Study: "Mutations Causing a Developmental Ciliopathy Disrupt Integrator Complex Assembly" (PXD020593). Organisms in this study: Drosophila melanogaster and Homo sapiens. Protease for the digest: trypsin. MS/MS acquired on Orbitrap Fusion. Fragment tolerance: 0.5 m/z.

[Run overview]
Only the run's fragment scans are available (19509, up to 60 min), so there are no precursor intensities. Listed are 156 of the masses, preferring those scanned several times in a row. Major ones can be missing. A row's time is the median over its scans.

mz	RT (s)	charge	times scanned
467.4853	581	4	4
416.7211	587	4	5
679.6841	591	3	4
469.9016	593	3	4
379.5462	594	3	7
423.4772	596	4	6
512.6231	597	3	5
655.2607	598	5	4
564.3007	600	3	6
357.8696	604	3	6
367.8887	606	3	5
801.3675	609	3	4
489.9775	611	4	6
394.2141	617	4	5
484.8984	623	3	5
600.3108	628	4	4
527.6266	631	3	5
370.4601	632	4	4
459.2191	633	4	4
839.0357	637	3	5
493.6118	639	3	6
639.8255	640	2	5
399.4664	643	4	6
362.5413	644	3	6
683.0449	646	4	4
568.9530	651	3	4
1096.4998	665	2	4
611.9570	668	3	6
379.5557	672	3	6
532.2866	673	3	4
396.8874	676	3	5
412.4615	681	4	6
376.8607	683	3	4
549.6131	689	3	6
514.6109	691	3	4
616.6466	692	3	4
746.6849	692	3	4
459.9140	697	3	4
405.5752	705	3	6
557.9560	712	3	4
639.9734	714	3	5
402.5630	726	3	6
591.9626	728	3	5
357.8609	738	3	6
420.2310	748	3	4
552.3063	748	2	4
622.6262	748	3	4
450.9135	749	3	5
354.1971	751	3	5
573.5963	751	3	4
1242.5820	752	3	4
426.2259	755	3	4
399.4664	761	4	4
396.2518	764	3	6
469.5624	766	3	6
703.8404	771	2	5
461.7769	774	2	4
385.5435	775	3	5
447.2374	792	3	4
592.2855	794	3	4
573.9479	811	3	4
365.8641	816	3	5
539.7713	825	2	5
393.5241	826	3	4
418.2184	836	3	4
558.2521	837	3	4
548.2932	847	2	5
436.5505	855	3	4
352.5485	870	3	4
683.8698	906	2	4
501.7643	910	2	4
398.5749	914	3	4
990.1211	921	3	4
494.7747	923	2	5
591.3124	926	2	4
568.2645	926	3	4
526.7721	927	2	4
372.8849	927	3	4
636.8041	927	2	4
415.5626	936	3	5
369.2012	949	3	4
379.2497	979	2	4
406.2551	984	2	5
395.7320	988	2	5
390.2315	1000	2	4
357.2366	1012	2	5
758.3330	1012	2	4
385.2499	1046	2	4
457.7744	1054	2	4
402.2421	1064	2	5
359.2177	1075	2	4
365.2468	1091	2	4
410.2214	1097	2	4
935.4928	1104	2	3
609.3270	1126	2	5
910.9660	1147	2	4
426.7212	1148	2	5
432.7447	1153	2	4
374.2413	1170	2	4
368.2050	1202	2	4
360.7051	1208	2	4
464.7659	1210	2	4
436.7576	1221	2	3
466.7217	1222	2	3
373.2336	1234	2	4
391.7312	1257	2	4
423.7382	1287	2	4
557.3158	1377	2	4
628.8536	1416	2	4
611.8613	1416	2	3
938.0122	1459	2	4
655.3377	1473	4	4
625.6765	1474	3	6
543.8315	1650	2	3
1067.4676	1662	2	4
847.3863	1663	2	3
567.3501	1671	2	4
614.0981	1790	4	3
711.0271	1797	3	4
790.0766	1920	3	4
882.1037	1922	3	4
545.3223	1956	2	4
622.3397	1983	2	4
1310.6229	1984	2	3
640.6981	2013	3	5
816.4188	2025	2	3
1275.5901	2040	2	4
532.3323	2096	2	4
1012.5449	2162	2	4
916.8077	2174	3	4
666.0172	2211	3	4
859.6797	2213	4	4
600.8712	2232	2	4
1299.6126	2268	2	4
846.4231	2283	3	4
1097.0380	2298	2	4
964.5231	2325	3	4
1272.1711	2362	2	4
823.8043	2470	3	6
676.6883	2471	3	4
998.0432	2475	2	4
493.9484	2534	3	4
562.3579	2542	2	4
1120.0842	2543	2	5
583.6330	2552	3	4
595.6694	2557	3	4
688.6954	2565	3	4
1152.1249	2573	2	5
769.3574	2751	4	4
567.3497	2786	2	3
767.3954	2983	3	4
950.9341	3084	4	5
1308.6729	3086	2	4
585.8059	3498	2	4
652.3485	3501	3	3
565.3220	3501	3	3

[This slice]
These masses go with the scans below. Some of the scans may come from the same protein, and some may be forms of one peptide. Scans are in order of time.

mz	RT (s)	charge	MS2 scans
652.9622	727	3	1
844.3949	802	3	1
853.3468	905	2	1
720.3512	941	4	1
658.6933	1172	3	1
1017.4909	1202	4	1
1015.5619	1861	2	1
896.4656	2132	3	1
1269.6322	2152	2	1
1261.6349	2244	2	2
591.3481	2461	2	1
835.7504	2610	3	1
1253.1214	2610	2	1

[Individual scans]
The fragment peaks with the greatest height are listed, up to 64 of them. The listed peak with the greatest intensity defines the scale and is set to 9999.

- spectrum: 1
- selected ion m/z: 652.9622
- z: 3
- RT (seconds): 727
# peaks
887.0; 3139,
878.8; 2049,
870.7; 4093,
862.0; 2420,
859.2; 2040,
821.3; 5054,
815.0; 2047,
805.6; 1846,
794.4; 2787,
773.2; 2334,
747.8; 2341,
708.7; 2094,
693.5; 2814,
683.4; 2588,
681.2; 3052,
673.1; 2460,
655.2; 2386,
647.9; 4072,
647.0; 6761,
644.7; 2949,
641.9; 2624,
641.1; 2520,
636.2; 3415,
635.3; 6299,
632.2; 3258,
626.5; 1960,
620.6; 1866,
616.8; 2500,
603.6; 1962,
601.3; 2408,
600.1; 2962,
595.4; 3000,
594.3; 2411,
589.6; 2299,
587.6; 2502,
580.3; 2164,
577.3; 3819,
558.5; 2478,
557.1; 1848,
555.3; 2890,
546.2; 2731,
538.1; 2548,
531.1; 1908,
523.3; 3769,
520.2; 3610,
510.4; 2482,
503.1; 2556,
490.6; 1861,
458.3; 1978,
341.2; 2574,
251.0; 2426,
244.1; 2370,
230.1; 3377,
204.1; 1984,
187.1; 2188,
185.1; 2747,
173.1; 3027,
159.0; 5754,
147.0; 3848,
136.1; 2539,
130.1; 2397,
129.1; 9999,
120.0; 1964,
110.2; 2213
Match: TQVHQSPDENWDTSQGK (99%)
From: LD02225p (Utx, Q9VL07, Drosophila melanogaster)
What each peak is:
* 147.0 = y1
* 204.1 = y2
* 520.2 = y5
* 635.3 = y6
* 821.3 = y7
* 815.0 = y14 2+
* 230.1 = b2
* 594.3 = b5
* 681.2 = b6
* 341.2 = b6 2+
* 129.1 = y1-H2O
* 187.1 = y2-NH3
* 647.0 = prec-H2O 3+
* 159.0 = imm(W)
* 636.2 = y6 isotope

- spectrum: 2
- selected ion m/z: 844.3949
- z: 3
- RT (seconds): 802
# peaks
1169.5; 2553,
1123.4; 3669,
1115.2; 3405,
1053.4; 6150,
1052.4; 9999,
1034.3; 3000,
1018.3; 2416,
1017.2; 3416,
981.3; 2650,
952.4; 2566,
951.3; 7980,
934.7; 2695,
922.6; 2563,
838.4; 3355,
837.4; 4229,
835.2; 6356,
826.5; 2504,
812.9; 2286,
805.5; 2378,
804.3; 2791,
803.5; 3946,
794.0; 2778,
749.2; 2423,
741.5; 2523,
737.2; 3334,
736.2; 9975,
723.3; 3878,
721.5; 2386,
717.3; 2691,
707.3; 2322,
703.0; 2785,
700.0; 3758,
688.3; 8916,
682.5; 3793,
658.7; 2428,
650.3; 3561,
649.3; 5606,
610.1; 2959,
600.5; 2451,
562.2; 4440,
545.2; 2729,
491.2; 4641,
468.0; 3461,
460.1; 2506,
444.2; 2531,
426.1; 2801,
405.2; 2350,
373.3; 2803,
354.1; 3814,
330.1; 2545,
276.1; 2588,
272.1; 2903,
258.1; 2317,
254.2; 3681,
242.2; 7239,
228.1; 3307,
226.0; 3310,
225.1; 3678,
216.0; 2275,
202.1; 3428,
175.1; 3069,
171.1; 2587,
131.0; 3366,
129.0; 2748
Match: HHLDDVSNQSPQQTQQPMSPTR (90%)
From: Patronin (Patronin, A1ZAU8, Drosophila melanogaster)
What each peak is:
* 175.1 = y1
* 276.1 = y2
* 373.3 = y3
* 460.1 = y4
* 688.3 = y6
* 700.0 = y12 2+
* 717.3 = b6
* 922.6 = b16 2+

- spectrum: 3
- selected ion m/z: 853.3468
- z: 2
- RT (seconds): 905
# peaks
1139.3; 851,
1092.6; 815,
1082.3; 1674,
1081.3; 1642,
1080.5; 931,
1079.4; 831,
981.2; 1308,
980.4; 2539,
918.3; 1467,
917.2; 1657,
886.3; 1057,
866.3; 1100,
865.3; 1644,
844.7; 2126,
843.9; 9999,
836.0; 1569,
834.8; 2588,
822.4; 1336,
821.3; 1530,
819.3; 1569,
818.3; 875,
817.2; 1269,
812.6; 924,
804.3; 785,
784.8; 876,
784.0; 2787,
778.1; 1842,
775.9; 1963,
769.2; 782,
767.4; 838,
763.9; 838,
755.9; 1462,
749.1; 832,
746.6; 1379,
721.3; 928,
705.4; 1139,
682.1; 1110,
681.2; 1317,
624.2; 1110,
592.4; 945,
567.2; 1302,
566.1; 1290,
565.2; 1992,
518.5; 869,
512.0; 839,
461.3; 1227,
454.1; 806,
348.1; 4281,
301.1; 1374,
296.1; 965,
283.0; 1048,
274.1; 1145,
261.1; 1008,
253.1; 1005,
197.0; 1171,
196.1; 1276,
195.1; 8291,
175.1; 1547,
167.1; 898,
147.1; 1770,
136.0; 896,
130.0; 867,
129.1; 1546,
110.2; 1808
Match: GSSSEDYDSGEMISNK (99%)
From: Patronin (Patronin, A1ZAU8, Drosophila melanogaster)
What each peak is:
* 147.1 = y1
* 261.1 = y2
* 348.1 = y3
* 461.3 = y4
* 592.4 = y5
* 721.3 = y6
* 865.3 = y8
* 980.4 = y9
* 129.1 = y1-H2O
* 301.1 = b4-H2O
* 843.9 = prec-H2O 2+
* 136.0 = imm(Y)
* 866.3 = y8 isotope

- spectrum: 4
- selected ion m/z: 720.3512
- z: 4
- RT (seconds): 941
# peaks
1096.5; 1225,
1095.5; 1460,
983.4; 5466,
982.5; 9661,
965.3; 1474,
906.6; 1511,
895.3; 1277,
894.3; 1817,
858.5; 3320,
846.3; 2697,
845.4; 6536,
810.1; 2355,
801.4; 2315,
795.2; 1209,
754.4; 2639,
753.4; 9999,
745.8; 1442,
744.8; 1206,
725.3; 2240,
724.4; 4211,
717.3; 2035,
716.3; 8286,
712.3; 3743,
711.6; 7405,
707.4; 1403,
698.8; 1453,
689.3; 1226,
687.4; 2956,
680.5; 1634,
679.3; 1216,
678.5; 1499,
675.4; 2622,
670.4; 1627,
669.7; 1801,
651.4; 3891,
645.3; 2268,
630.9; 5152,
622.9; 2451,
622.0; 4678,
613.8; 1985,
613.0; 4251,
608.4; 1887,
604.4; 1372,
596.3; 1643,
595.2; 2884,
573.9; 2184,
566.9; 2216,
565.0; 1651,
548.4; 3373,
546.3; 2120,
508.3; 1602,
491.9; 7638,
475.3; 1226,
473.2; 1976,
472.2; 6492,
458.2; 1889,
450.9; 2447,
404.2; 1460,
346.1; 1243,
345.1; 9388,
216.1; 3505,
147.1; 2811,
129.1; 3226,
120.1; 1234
Match: ESLSHLHNNNNIGFGNDDVNSKPVTR (90%)
From: Patronin (Patronin, A1ZAU8, Drosophila melanogaster)
What each peak is:
* 472.2 = y4
* 687.4 = y6
* 801.4 = y7
* 651.4 = y12 2+
* 753.4 = y14 2+
* 810.1 = y15 2+
* 573.9 = b10 2+
* 630.9 = b11 2+
* 670.4 = y6-NH3
* 450.9 = y8 2+ or b8-H2O 2+
* 622.0 = b17 3+ or b11-H2O 2+
* 120.1 = imm(F)
* 473.2 = y4 isotope

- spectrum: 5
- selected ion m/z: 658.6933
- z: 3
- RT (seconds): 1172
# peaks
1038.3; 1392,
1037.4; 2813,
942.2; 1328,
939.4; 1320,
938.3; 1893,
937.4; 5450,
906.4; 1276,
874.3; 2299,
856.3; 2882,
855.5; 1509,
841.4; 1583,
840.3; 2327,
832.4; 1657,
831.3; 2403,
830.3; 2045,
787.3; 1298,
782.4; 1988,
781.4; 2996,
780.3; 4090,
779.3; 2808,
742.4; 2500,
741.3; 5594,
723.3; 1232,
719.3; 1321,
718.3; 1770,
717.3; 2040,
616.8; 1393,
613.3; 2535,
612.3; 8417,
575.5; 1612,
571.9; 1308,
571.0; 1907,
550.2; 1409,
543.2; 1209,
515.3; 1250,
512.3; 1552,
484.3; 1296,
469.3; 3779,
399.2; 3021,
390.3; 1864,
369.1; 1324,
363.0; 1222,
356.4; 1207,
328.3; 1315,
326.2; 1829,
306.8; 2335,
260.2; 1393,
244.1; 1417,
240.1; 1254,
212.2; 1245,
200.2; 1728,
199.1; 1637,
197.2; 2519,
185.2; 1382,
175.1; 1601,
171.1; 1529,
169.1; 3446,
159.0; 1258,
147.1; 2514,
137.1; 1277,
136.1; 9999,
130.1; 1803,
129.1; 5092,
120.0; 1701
Match: KLSNTSVGSYPVEPAVAVR (90%)
From: Patronin (Patronin, A1ZAU8, Drosophila melanogaster)
What each peak is:
* 175.1 = y1
* 515.3 = y5
* 612.3 = y6
* 306.8 = y6 2+
* 741.3 = y7
* 840.3 = y8
* 937.4 = y9
* 469.3 = y9 2+
* 787.3 = b8
* 874.3 = b9
* 1037.4 = b10
* 723.3 = y7-H2O
* 856.3 = b9-H2O
* 136.1 = imm(Y)
* 613.3 = y6 isotope
* 742.4 = y7 isotope
* 841.4 = y8 isotope
* 938.3 = y9 isotope
* 1038.3 = b10 isotope

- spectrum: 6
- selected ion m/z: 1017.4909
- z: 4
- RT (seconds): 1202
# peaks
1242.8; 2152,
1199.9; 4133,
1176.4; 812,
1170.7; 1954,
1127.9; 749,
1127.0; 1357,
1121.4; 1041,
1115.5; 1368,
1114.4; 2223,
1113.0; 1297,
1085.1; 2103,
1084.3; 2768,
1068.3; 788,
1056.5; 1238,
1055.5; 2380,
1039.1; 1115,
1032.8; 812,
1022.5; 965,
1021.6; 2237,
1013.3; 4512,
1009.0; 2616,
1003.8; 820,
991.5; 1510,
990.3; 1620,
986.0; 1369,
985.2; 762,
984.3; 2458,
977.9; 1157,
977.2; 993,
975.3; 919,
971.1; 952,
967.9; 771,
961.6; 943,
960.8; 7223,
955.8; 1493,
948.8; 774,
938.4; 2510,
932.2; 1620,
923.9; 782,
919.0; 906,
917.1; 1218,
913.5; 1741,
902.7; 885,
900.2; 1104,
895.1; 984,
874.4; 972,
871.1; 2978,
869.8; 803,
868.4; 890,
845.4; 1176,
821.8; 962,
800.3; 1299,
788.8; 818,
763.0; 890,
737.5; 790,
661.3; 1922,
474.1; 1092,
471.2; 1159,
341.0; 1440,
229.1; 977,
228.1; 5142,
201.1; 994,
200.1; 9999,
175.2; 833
Match: NIIESMQSTHISDFVHQQQQQHQHQQQLQQQQR picked at isotope +1 (80%)
From: Patronin (Patronin, A1ZAU8, Drosophila melanogaster), if the peptide is right
What each peak is:
* 175.2 = y1
* 800.3 = y6
* 661.3 = y10 2+
* 986.0 = y15 2+
* 1114.4 = y17 2+
* 788.8 = y18 3+
* 871.1 = y20 3+
* 938.4 = y22 3+
* 1021.6 = y24 3+
* 1199.9 = y29 3+
* 1242.8 = y30 3+
* 228.1 = b2
* 341.0 = b3
* 737.5 = y17-NH3 3+
* 200.1 = a2

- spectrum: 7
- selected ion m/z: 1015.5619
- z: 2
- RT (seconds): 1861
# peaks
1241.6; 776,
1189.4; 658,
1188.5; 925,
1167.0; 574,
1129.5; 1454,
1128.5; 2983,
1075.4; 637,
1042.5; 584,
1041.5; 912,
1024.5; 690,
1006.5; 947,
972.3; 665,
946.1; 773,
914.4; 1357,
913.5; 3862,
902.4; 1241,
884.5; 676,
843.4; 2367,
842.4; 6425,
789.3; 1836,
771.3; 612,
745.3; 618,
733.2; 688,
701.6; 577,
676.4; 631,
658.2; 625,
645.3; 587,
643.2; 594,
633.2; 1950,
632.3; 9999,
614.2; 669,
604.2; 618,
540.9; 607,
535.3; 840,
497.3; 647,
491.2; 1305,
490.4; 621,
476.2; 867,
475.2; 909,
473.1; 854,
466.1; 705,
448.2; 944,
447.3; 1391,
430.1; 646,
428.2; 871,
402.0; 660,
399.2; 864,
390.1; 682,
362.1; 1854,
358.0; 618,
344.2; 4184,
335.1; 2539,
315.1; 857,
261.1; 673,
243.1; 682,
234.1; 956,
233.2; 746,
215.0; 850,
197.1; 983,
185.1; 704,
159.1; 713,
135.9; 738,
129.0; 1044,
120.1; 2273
Match: ITFLEGQLSQAPLPSITSK (99%)
From: LD02225p (Utx, Q9VL07, Drosophila melanogaster)
What each peak is:
* 234.1 = y2
* 335.1 = y3
* 448.2 = y4
* 535.3 = y5
* 632.3 = y6
* 745.3 = y7
* 842.4 = y8
* 913.5 = y9
* 1041.5 = y10
* 1128.5 = y11
* 1241.6 = y12
* 215.0 = b2
* 362.1 = b3
* 475.2 = b4
* 604.2 = b5
* 789.3 = b7
* 902.4 = b8
* 1188.5 = b11
* 129.0 = y1-H2O
* 430.1 = y4-H2O
* 614.2 = y6-H2O
* 1024.5 = y10-NH3
* 197.1 = b2-H2O
* 344.2 = b3-H2O
* 643.2 = b6-H2O
* 771.3 = b7-H2O
* 884.5 = b8-H2O
* 972.3 = b9-NH3
* 447.3 = a4
* 1006.5 = prec-H2O 2+
* 120.1 = imm(F)
* 843.4 = y8 isotope
* 914.4 = y9 isotope
* 1042.5 = y10 isotope
* 1129.5 = y11 isotope
* 1189.4 = b11 isotope

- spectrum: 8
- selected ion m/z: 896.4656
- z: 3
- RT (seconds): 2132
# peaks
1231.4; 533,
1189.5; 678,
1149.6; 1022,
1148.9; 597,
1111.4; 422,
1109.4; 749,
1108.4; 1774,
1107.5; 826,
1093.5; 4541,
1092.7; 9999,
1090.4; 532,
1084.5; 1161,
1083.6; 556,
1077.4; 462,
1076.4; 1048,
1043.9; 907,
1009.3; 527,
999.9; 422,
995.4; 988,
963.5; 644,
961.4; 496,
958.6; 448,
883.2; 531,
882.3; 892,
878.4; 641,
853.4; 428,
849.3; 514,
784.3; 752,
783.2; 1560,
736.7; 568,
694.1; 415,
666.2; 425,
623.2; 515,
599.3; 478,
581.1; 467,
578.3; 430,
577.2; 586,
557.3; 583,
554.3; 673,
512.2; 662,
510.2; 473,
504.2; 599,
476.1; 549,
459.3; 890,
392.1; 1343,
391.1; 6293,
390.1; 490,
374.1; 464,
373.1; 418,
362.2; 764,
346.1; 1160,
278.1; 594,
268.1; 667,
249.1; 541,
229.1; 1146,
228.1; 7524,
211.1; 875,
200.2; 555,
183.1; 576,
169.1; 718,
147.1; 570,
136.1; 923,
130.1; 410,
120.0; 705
Match: INYLPAVEDSIHNILLVC(+57.02)NFSQK (98%)
From: Patronin (Patronin, A1ZAU8, Drosophila melanogaster)
What each peak is:
* 147.1 = y1
* 362.2 = y3
* 623.2 = y5
* 783.2 = y6
* 882.3 = y7
* 995.4 = y8
* 1108.4 = y9
* 736.7 = y12 2+
* 1043.9 = y18 2+
* 1092.7 = y19 2+
* 1149.6 = y20 2+
* 228.1 = b2
* 391.1 = b3
* 504.2 = b4
* 130.1 = y1-NH3
* 211.1 = b2-NH3
* 373.1 = b3-H2O
* 374.1 = b3-NH3
* 1084.5 = b10-H2O
* 200.2 = a2
* 120.0 = imm(F)
* 136.1 = imm(Y)
* 392.1 = b3 isotope
* 784.3 = y6 isotope
* 883.2 = y7 isotope
* 1109.4 = y9 isotope

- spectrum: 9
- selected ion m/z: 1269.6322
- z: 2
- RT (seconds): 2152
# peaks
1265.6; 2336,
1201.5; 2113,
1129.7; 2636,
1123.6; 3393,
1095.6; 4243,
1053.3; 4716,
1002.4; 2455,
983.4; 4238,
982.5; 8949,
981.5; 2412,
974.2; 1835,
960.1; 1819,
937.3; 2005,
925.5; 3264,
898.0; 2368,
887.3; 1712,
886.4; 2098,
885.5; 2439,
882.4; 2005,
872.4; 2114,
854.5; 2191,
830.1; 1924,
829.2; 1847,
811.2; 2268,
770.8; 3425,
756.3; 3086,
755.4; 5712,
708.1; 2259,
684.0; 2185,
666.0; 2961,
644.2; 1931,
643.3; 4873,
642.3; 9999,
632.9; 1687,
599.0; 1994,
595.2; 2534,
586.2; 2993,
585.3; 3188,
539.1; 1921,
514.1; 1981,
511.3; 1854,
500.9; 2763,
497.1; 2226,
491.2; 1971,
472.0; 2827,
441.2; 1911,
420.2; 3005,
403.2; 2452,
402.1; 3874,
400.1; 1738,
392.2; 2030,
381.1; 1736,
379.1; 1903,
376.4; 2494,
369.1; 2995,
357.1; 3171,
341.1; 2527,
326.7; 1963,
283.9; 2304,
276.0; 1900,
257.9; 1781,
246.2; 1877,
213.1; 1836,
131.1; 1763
Match: C(+57.02)DGSVM(+15.99)YSQGATGLIGAVLGPIEVK (99%)
From: GM01970p (Rrp46, Q95TW1, Drosophila melanogaster)
What each peak is:
* 246.2 = y2
* 585.3 = y5
* 642.3 = y6
* 755.4 = y7
* 854.5 = y8
* 925.5 = y9
* 982.5 = y10
* 1095.6 = y11
* 1265.6 = y13
* 684.0 = y14 2+
* 276.0 = b2
* 420.2 = b4
* 829.2 = b7
* 357.1 = y3-H2O
* 257.9 = b2-H2O
* 402.1 = b4-H2O
* 811.2 = b7-H2O
* 491.2 = a5
* 643.3 = y6 isotope
* 756.3 = y7 isotope
* 983.4 = y10 isotope

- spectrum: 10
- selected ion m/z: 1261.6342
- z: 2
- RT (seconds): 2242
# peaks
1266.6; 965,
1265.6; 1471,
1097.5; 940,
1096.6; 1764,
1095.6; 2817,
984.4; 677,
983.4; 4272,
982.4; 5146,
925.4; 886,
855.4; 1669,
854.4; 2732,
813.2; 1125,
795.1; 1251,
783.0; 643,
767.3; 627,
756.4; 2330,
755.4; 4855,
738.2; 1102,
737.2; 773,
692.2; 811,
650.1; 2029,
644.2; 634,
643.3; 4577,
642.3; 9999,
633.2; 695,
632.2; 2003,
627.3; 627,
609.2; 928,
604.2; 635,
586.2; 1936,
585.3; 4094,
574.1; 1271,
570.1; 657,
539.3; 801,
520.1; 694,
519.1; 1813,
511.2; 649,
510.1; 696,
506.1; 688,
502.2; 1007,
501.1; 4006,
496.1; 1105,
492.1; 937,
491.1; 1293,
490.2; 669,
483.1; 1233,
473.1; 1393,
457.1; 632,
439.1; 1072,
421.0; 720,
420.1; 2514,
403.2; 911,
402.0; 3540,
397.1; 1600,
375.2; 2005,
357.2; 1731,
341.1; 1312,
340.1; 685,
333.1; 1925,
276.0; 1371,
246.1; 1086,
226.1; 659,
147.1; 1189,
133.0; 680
Compared with scan 9, this peptide measures about 16.00 Da lighter. Shared peaks include scan 9's y5, y6, y7, y8, y9, y10, y11 and y13. Shifted by that mass: scan 9's b7 to 813.2.
Match: C(+57.02)DGSVMYSQGATGLIGAVLGPIEVK (99%)
From: GM01970p (Rrp46, Q95TW1, Drosophila melanogaster)
What each peak is:
* 147.1 = y1
* 246.1 = y2
* 375.2 = y3
* 585.3 = y5
* 642.3 = y6
* 755.4 = y7
* 854.4 = y8
* 925.4 = y9
* 982.4 = y10
* 1095.6 = y11
* 1265.6 = y13
* 276.0 = b2
* 333.1 = b3
* 420.1 = b4
* 519.1 = b5
* 650.1 = b6
* 813.2 = b7
* 357.2 = y3-H2O
* 737.2 = y7-H2O
* 402.0 = b4-H2O
* 501.1 = b5-H2O
* 632.2 = b6-H2O
* 795.1 = b7-H2O
* 133.0 = a1
* 491.1 = a5
* 403.2 = b4-H2O isotope
* 421.0 = b4 isotope
* 502.2 = b5-H2O isotope
* 520.1 = b5 isotope
* 586.2 = y5 isotope
* 633.2 = b6-H2O isotope
* 643.3 = y6 isotope
* 756.4 = y7 isotope
* 1096.6 = y11 isotope
* 1266.6 = y13 isotope

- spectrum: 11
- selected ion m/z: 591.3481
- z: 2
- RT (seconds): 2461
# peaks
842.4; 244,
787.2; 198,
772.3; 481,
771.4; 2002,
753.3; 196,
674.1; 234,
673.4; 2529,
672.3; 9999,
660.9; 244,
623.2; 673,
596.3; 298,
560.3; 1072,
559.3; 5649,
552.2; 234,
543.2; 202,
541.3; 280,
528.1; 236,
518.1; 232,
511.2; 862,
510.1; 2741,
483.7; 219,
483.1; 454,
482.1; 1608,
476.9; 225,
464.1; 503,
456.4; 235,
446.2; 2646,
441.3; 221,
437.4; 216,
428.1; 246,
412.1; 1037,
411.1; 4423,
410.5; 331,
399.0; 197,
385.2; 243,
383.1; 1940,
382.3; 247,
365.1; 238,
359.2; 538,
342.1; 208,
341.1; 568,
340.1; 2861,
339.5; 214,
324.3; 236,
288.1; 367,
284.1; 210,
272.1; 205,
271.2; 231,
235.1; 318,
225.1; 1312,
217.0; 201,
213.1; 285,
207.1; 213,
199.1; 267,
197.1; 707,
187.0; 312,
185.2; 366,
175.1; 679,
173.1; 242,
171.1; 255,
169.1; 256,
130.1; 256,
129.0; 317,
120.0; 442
Match: (-17.03)-QLDAVILSALR (99%)
From: Uncharacterized protein, isoform A (RalGPS, Q0E949, Drosophila melanogaster)
What each peak is:
* 175.1 = y1
* 288.1 = y2
* 359.2 = y3
* 446.2 = y4
* 559.3 = y5
* 672.3 = y6
* 771.4 = y7
* 842.4 = y8
* 225.1 = b2
* 340.1 = b3
* 411.1 = b4
* 510.1 = b5
* 623.2 = b6
* 428.1 = y4-H2O
* 541.3 = y5-H2O
* 207.1 = b2-H2O
* 197.1 = a2
* 383.1 = a4
* 482.1 = a5
* 412.1 = b4 isotope
* 511.2 = b5 isotope
* 560.3 = y5 isotope
* 673.4 = y6 isotope
* 772.3 = y7 isotope

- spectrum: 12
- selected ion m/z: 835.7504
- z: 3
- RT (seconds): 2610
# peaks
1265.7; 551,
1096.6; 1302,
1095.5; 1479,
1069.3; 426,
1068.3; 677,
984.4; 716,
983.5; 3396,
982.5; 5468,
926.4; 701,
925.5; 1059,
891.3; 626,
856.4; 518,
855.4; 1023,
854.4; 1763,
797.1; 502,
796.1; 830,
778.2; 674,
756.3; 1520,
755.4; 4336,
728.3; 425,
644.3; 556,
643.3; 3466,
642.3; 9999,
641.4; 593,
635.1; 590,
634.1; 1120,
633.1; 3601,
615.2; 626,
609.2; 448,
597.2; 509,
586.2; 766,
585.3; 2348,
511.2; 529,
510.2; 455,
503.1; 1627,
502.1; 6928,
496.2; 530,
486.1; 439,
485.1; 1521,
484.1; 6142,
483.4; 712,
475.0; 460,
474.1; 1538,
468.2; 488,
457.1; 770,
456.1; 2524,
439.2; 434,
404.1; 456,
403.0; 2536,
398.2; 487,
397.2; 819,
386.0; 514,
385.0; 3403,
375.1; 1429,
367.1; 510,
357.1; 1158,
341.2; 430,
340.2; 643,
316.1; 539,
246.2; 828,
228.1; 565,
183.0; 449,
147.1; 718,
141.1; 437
Relative to scan 10, the neutral mass is about 17.02 Da lighter. The peaks in common include scan 10's y5, y6, y7, y8, y9, y10, y11 and y13. Moved by the same mass: that scan's b3 to 316.1, b4 to 403.0, b5 to 502.1, b6 to 633.1, b7 to 796.1.
Match: C(+39.99)DGSVMYSQGATGLIGAVLGPIEVK (70%)
From: GM01970p (Rrp46, Q95TW1, Drosophila melanogaster), if the peptide is right
What each peak is:
* 147.1 = y1
* 246.2 = y2
* 375.1 = y3
* 585.3 = y5
* 642.3 = y6
* 755.4 = y7
* 854.4 = y8
* 925.5 = y9
* 982.5 = y10
* 1095.5 = y11
* 1265.7 = y13
* 316.1 = b3
* 403.0 = b4
* 502.1 = b5
* 633.1 = b6
* 796.1 = b7
* 1068.3 = b10
* 228.1 = y2-H2O
* 357.1 = y3-H2O
* 385.0 = b4-H2O
* 484.1 = b5-H2O
* 778.2 = b7-H2O
* 474.1 = a5
* 386.0 = b4-H2O isotope
* 404.1 = b4 isotope
* 485.1 = b5-H2O isotope
* 503.1 = b5 isotope
* 586.2 = y5 isotope
* 634.1 = b6 isotope
* 643.3 = y6 isotope
* 756.3 = y7 isotope
* 797.1 = b7 isotope
* 926.4 = y9 isotope
* 983.5 = y10 isotope
* 1069.3 = b10 isotope
* 1096.6 = y11 isotope

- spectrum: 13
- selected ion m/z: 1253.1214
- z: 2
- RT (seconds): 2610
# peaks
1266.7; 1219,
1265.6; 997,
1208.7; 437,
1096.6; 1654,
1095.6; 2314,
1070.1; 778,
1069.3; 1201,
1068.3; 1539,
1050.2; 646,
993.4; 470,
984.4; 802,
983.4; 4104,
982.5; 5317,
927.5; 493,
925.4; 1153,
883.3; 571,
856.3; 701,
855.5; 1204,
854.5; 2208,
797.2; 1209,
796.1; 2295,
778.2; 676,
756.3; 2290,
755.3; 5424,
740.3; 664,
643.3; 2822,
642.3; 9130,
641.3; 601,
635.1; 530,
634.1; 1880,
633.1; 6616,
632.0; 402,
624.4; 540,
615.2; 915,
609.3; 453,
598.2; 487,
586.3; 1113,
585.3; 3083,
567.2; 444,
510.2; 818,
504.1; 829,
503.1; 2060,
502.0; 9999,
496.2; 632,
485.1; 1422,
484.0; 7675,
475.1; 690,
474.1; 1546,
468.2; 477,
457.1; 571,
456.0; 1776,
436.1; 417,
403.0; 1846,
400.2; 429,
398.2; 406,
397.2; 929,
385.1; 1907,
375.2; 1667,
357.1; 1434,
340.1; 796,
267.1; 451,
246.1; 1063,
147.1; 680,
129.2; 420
Relative to scan 10, the neutral mass is about 17.03 Da lighter. Recurring here: scan 10's y5, y6, y7, y8, y9, y10, y11 and y13. Shifted by that mass: scan 10's b4 to 403.0, b5 to 502.0, b6 to 633.1, b7 to 796.1.
Match: C(+39.99)DGSVMYSQGATGLIGAVLGPIEVK (70%)
From: GM01970p (Rrp46, Q95TW1, Drosophila melanogaster), if the peptide is right
What each peak is:
* 147.1 = y1
* 246.1 = y2
* 375.2 = y3
* 585.3 = y5
* 642.3 = y6
* 755.3 = y7
* 854.5 = y8
* 925.4 = y9
* 982.5 = y10
* 1095.6 = y11
* 1208.7 = y12
* 1265.6 = y13
* 403.0 = b4
* 502.0 = b5
* 633.1 = b6
* 796.1 = b7
* 883.3 = b8
* 1068.3 = b10
* 357.1 = y3-H2O
* 567.2 = y5-H2O
* 385.1 = b4-H2O
* 484.0 = b5-H2O
* 615.2 = b6-H2O
* 778.2 = b7-H2O
* 1050.2 = b10-H2O
* 474.1 = a5
* 485.1 = b5-H2O isotope
* 503.1 = b5 isotope
* 586.3 = y5 isotope
* 634.1 = b6 isotope
* 643.3 = y6 isotope
* 756.3 = y7 isotope
* 797.2 = b7 isotope
* 855.5 = y8 isotope
* 983.4 = y10 isotope
* 1069.3 = b10 isotope
* 1096.6 = y11 isotope

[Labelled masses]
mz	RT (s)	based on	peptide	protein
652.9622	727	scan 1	TQVHQSPDENWDTSQGK	Utx
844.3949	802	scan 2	HHLDDVSNQSPQQTQQPMSPTR	Patronin
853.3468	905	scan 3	GSSSEDYDSGEMISNK	Patronin
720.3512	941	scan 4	ESLSHLHNNNNIGFGNDDVNSKPVTR	Patronin
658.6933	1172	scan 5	KLSNTSVGSYPVEPAVAVR	Patronin
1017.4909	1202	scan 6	NIIESMQSTHISDFVHQQQQQHQHQQQLQQQQR picked at isotope +1 (uncertain)	Patronin, if the peptide is right
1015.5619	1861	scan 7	ITFLEGQLSQAPLPSITSK	Utx
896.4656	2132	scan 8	INYLPAVEDSIHNILLVC(+57.02)NFSQK	Patronin
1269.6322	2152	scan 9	C(+57.02)DGSVM(+15.99)YSQGATGLIGAVLGPIEVK	Rrp46
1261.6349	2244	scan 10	C(+57.02)DGSVMYSQGATGLIGAVLGPIEVK	Rrp46
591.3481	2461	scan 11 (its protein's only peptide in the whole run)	(-17.03)-QLDAVILSALR	RalGPS (rests on one peptide)
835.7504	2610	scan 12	C(+39.99)DGSVMYSQGATGLIGAVLGPIEVK (uncertain)	Rrp46, if the peptide is right
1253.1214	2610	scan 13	C(+39.99)DGSVMYSQGATGLIGAVLGPIEVK (uncertain)	Rrp46, if the peptide is right

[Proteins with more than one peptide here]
- Scans 1 and 7: 2 peptides of LD02225p (Utx, Q9VL07, Drosophila melanogaster). These scans cover residues 435-453 and 727-743 of its 1136 residues.
- Scans 2, 3, 4, 5 and 8: 5 peptides of Patronin (Patronin, A1ZAU8, Drosophila melanogaster). These scans cover residues 232-254, 458-476, 1033-1048, 1137-1162 and 1210-1231 of its 1630 residues. Scan 6 may belong here too.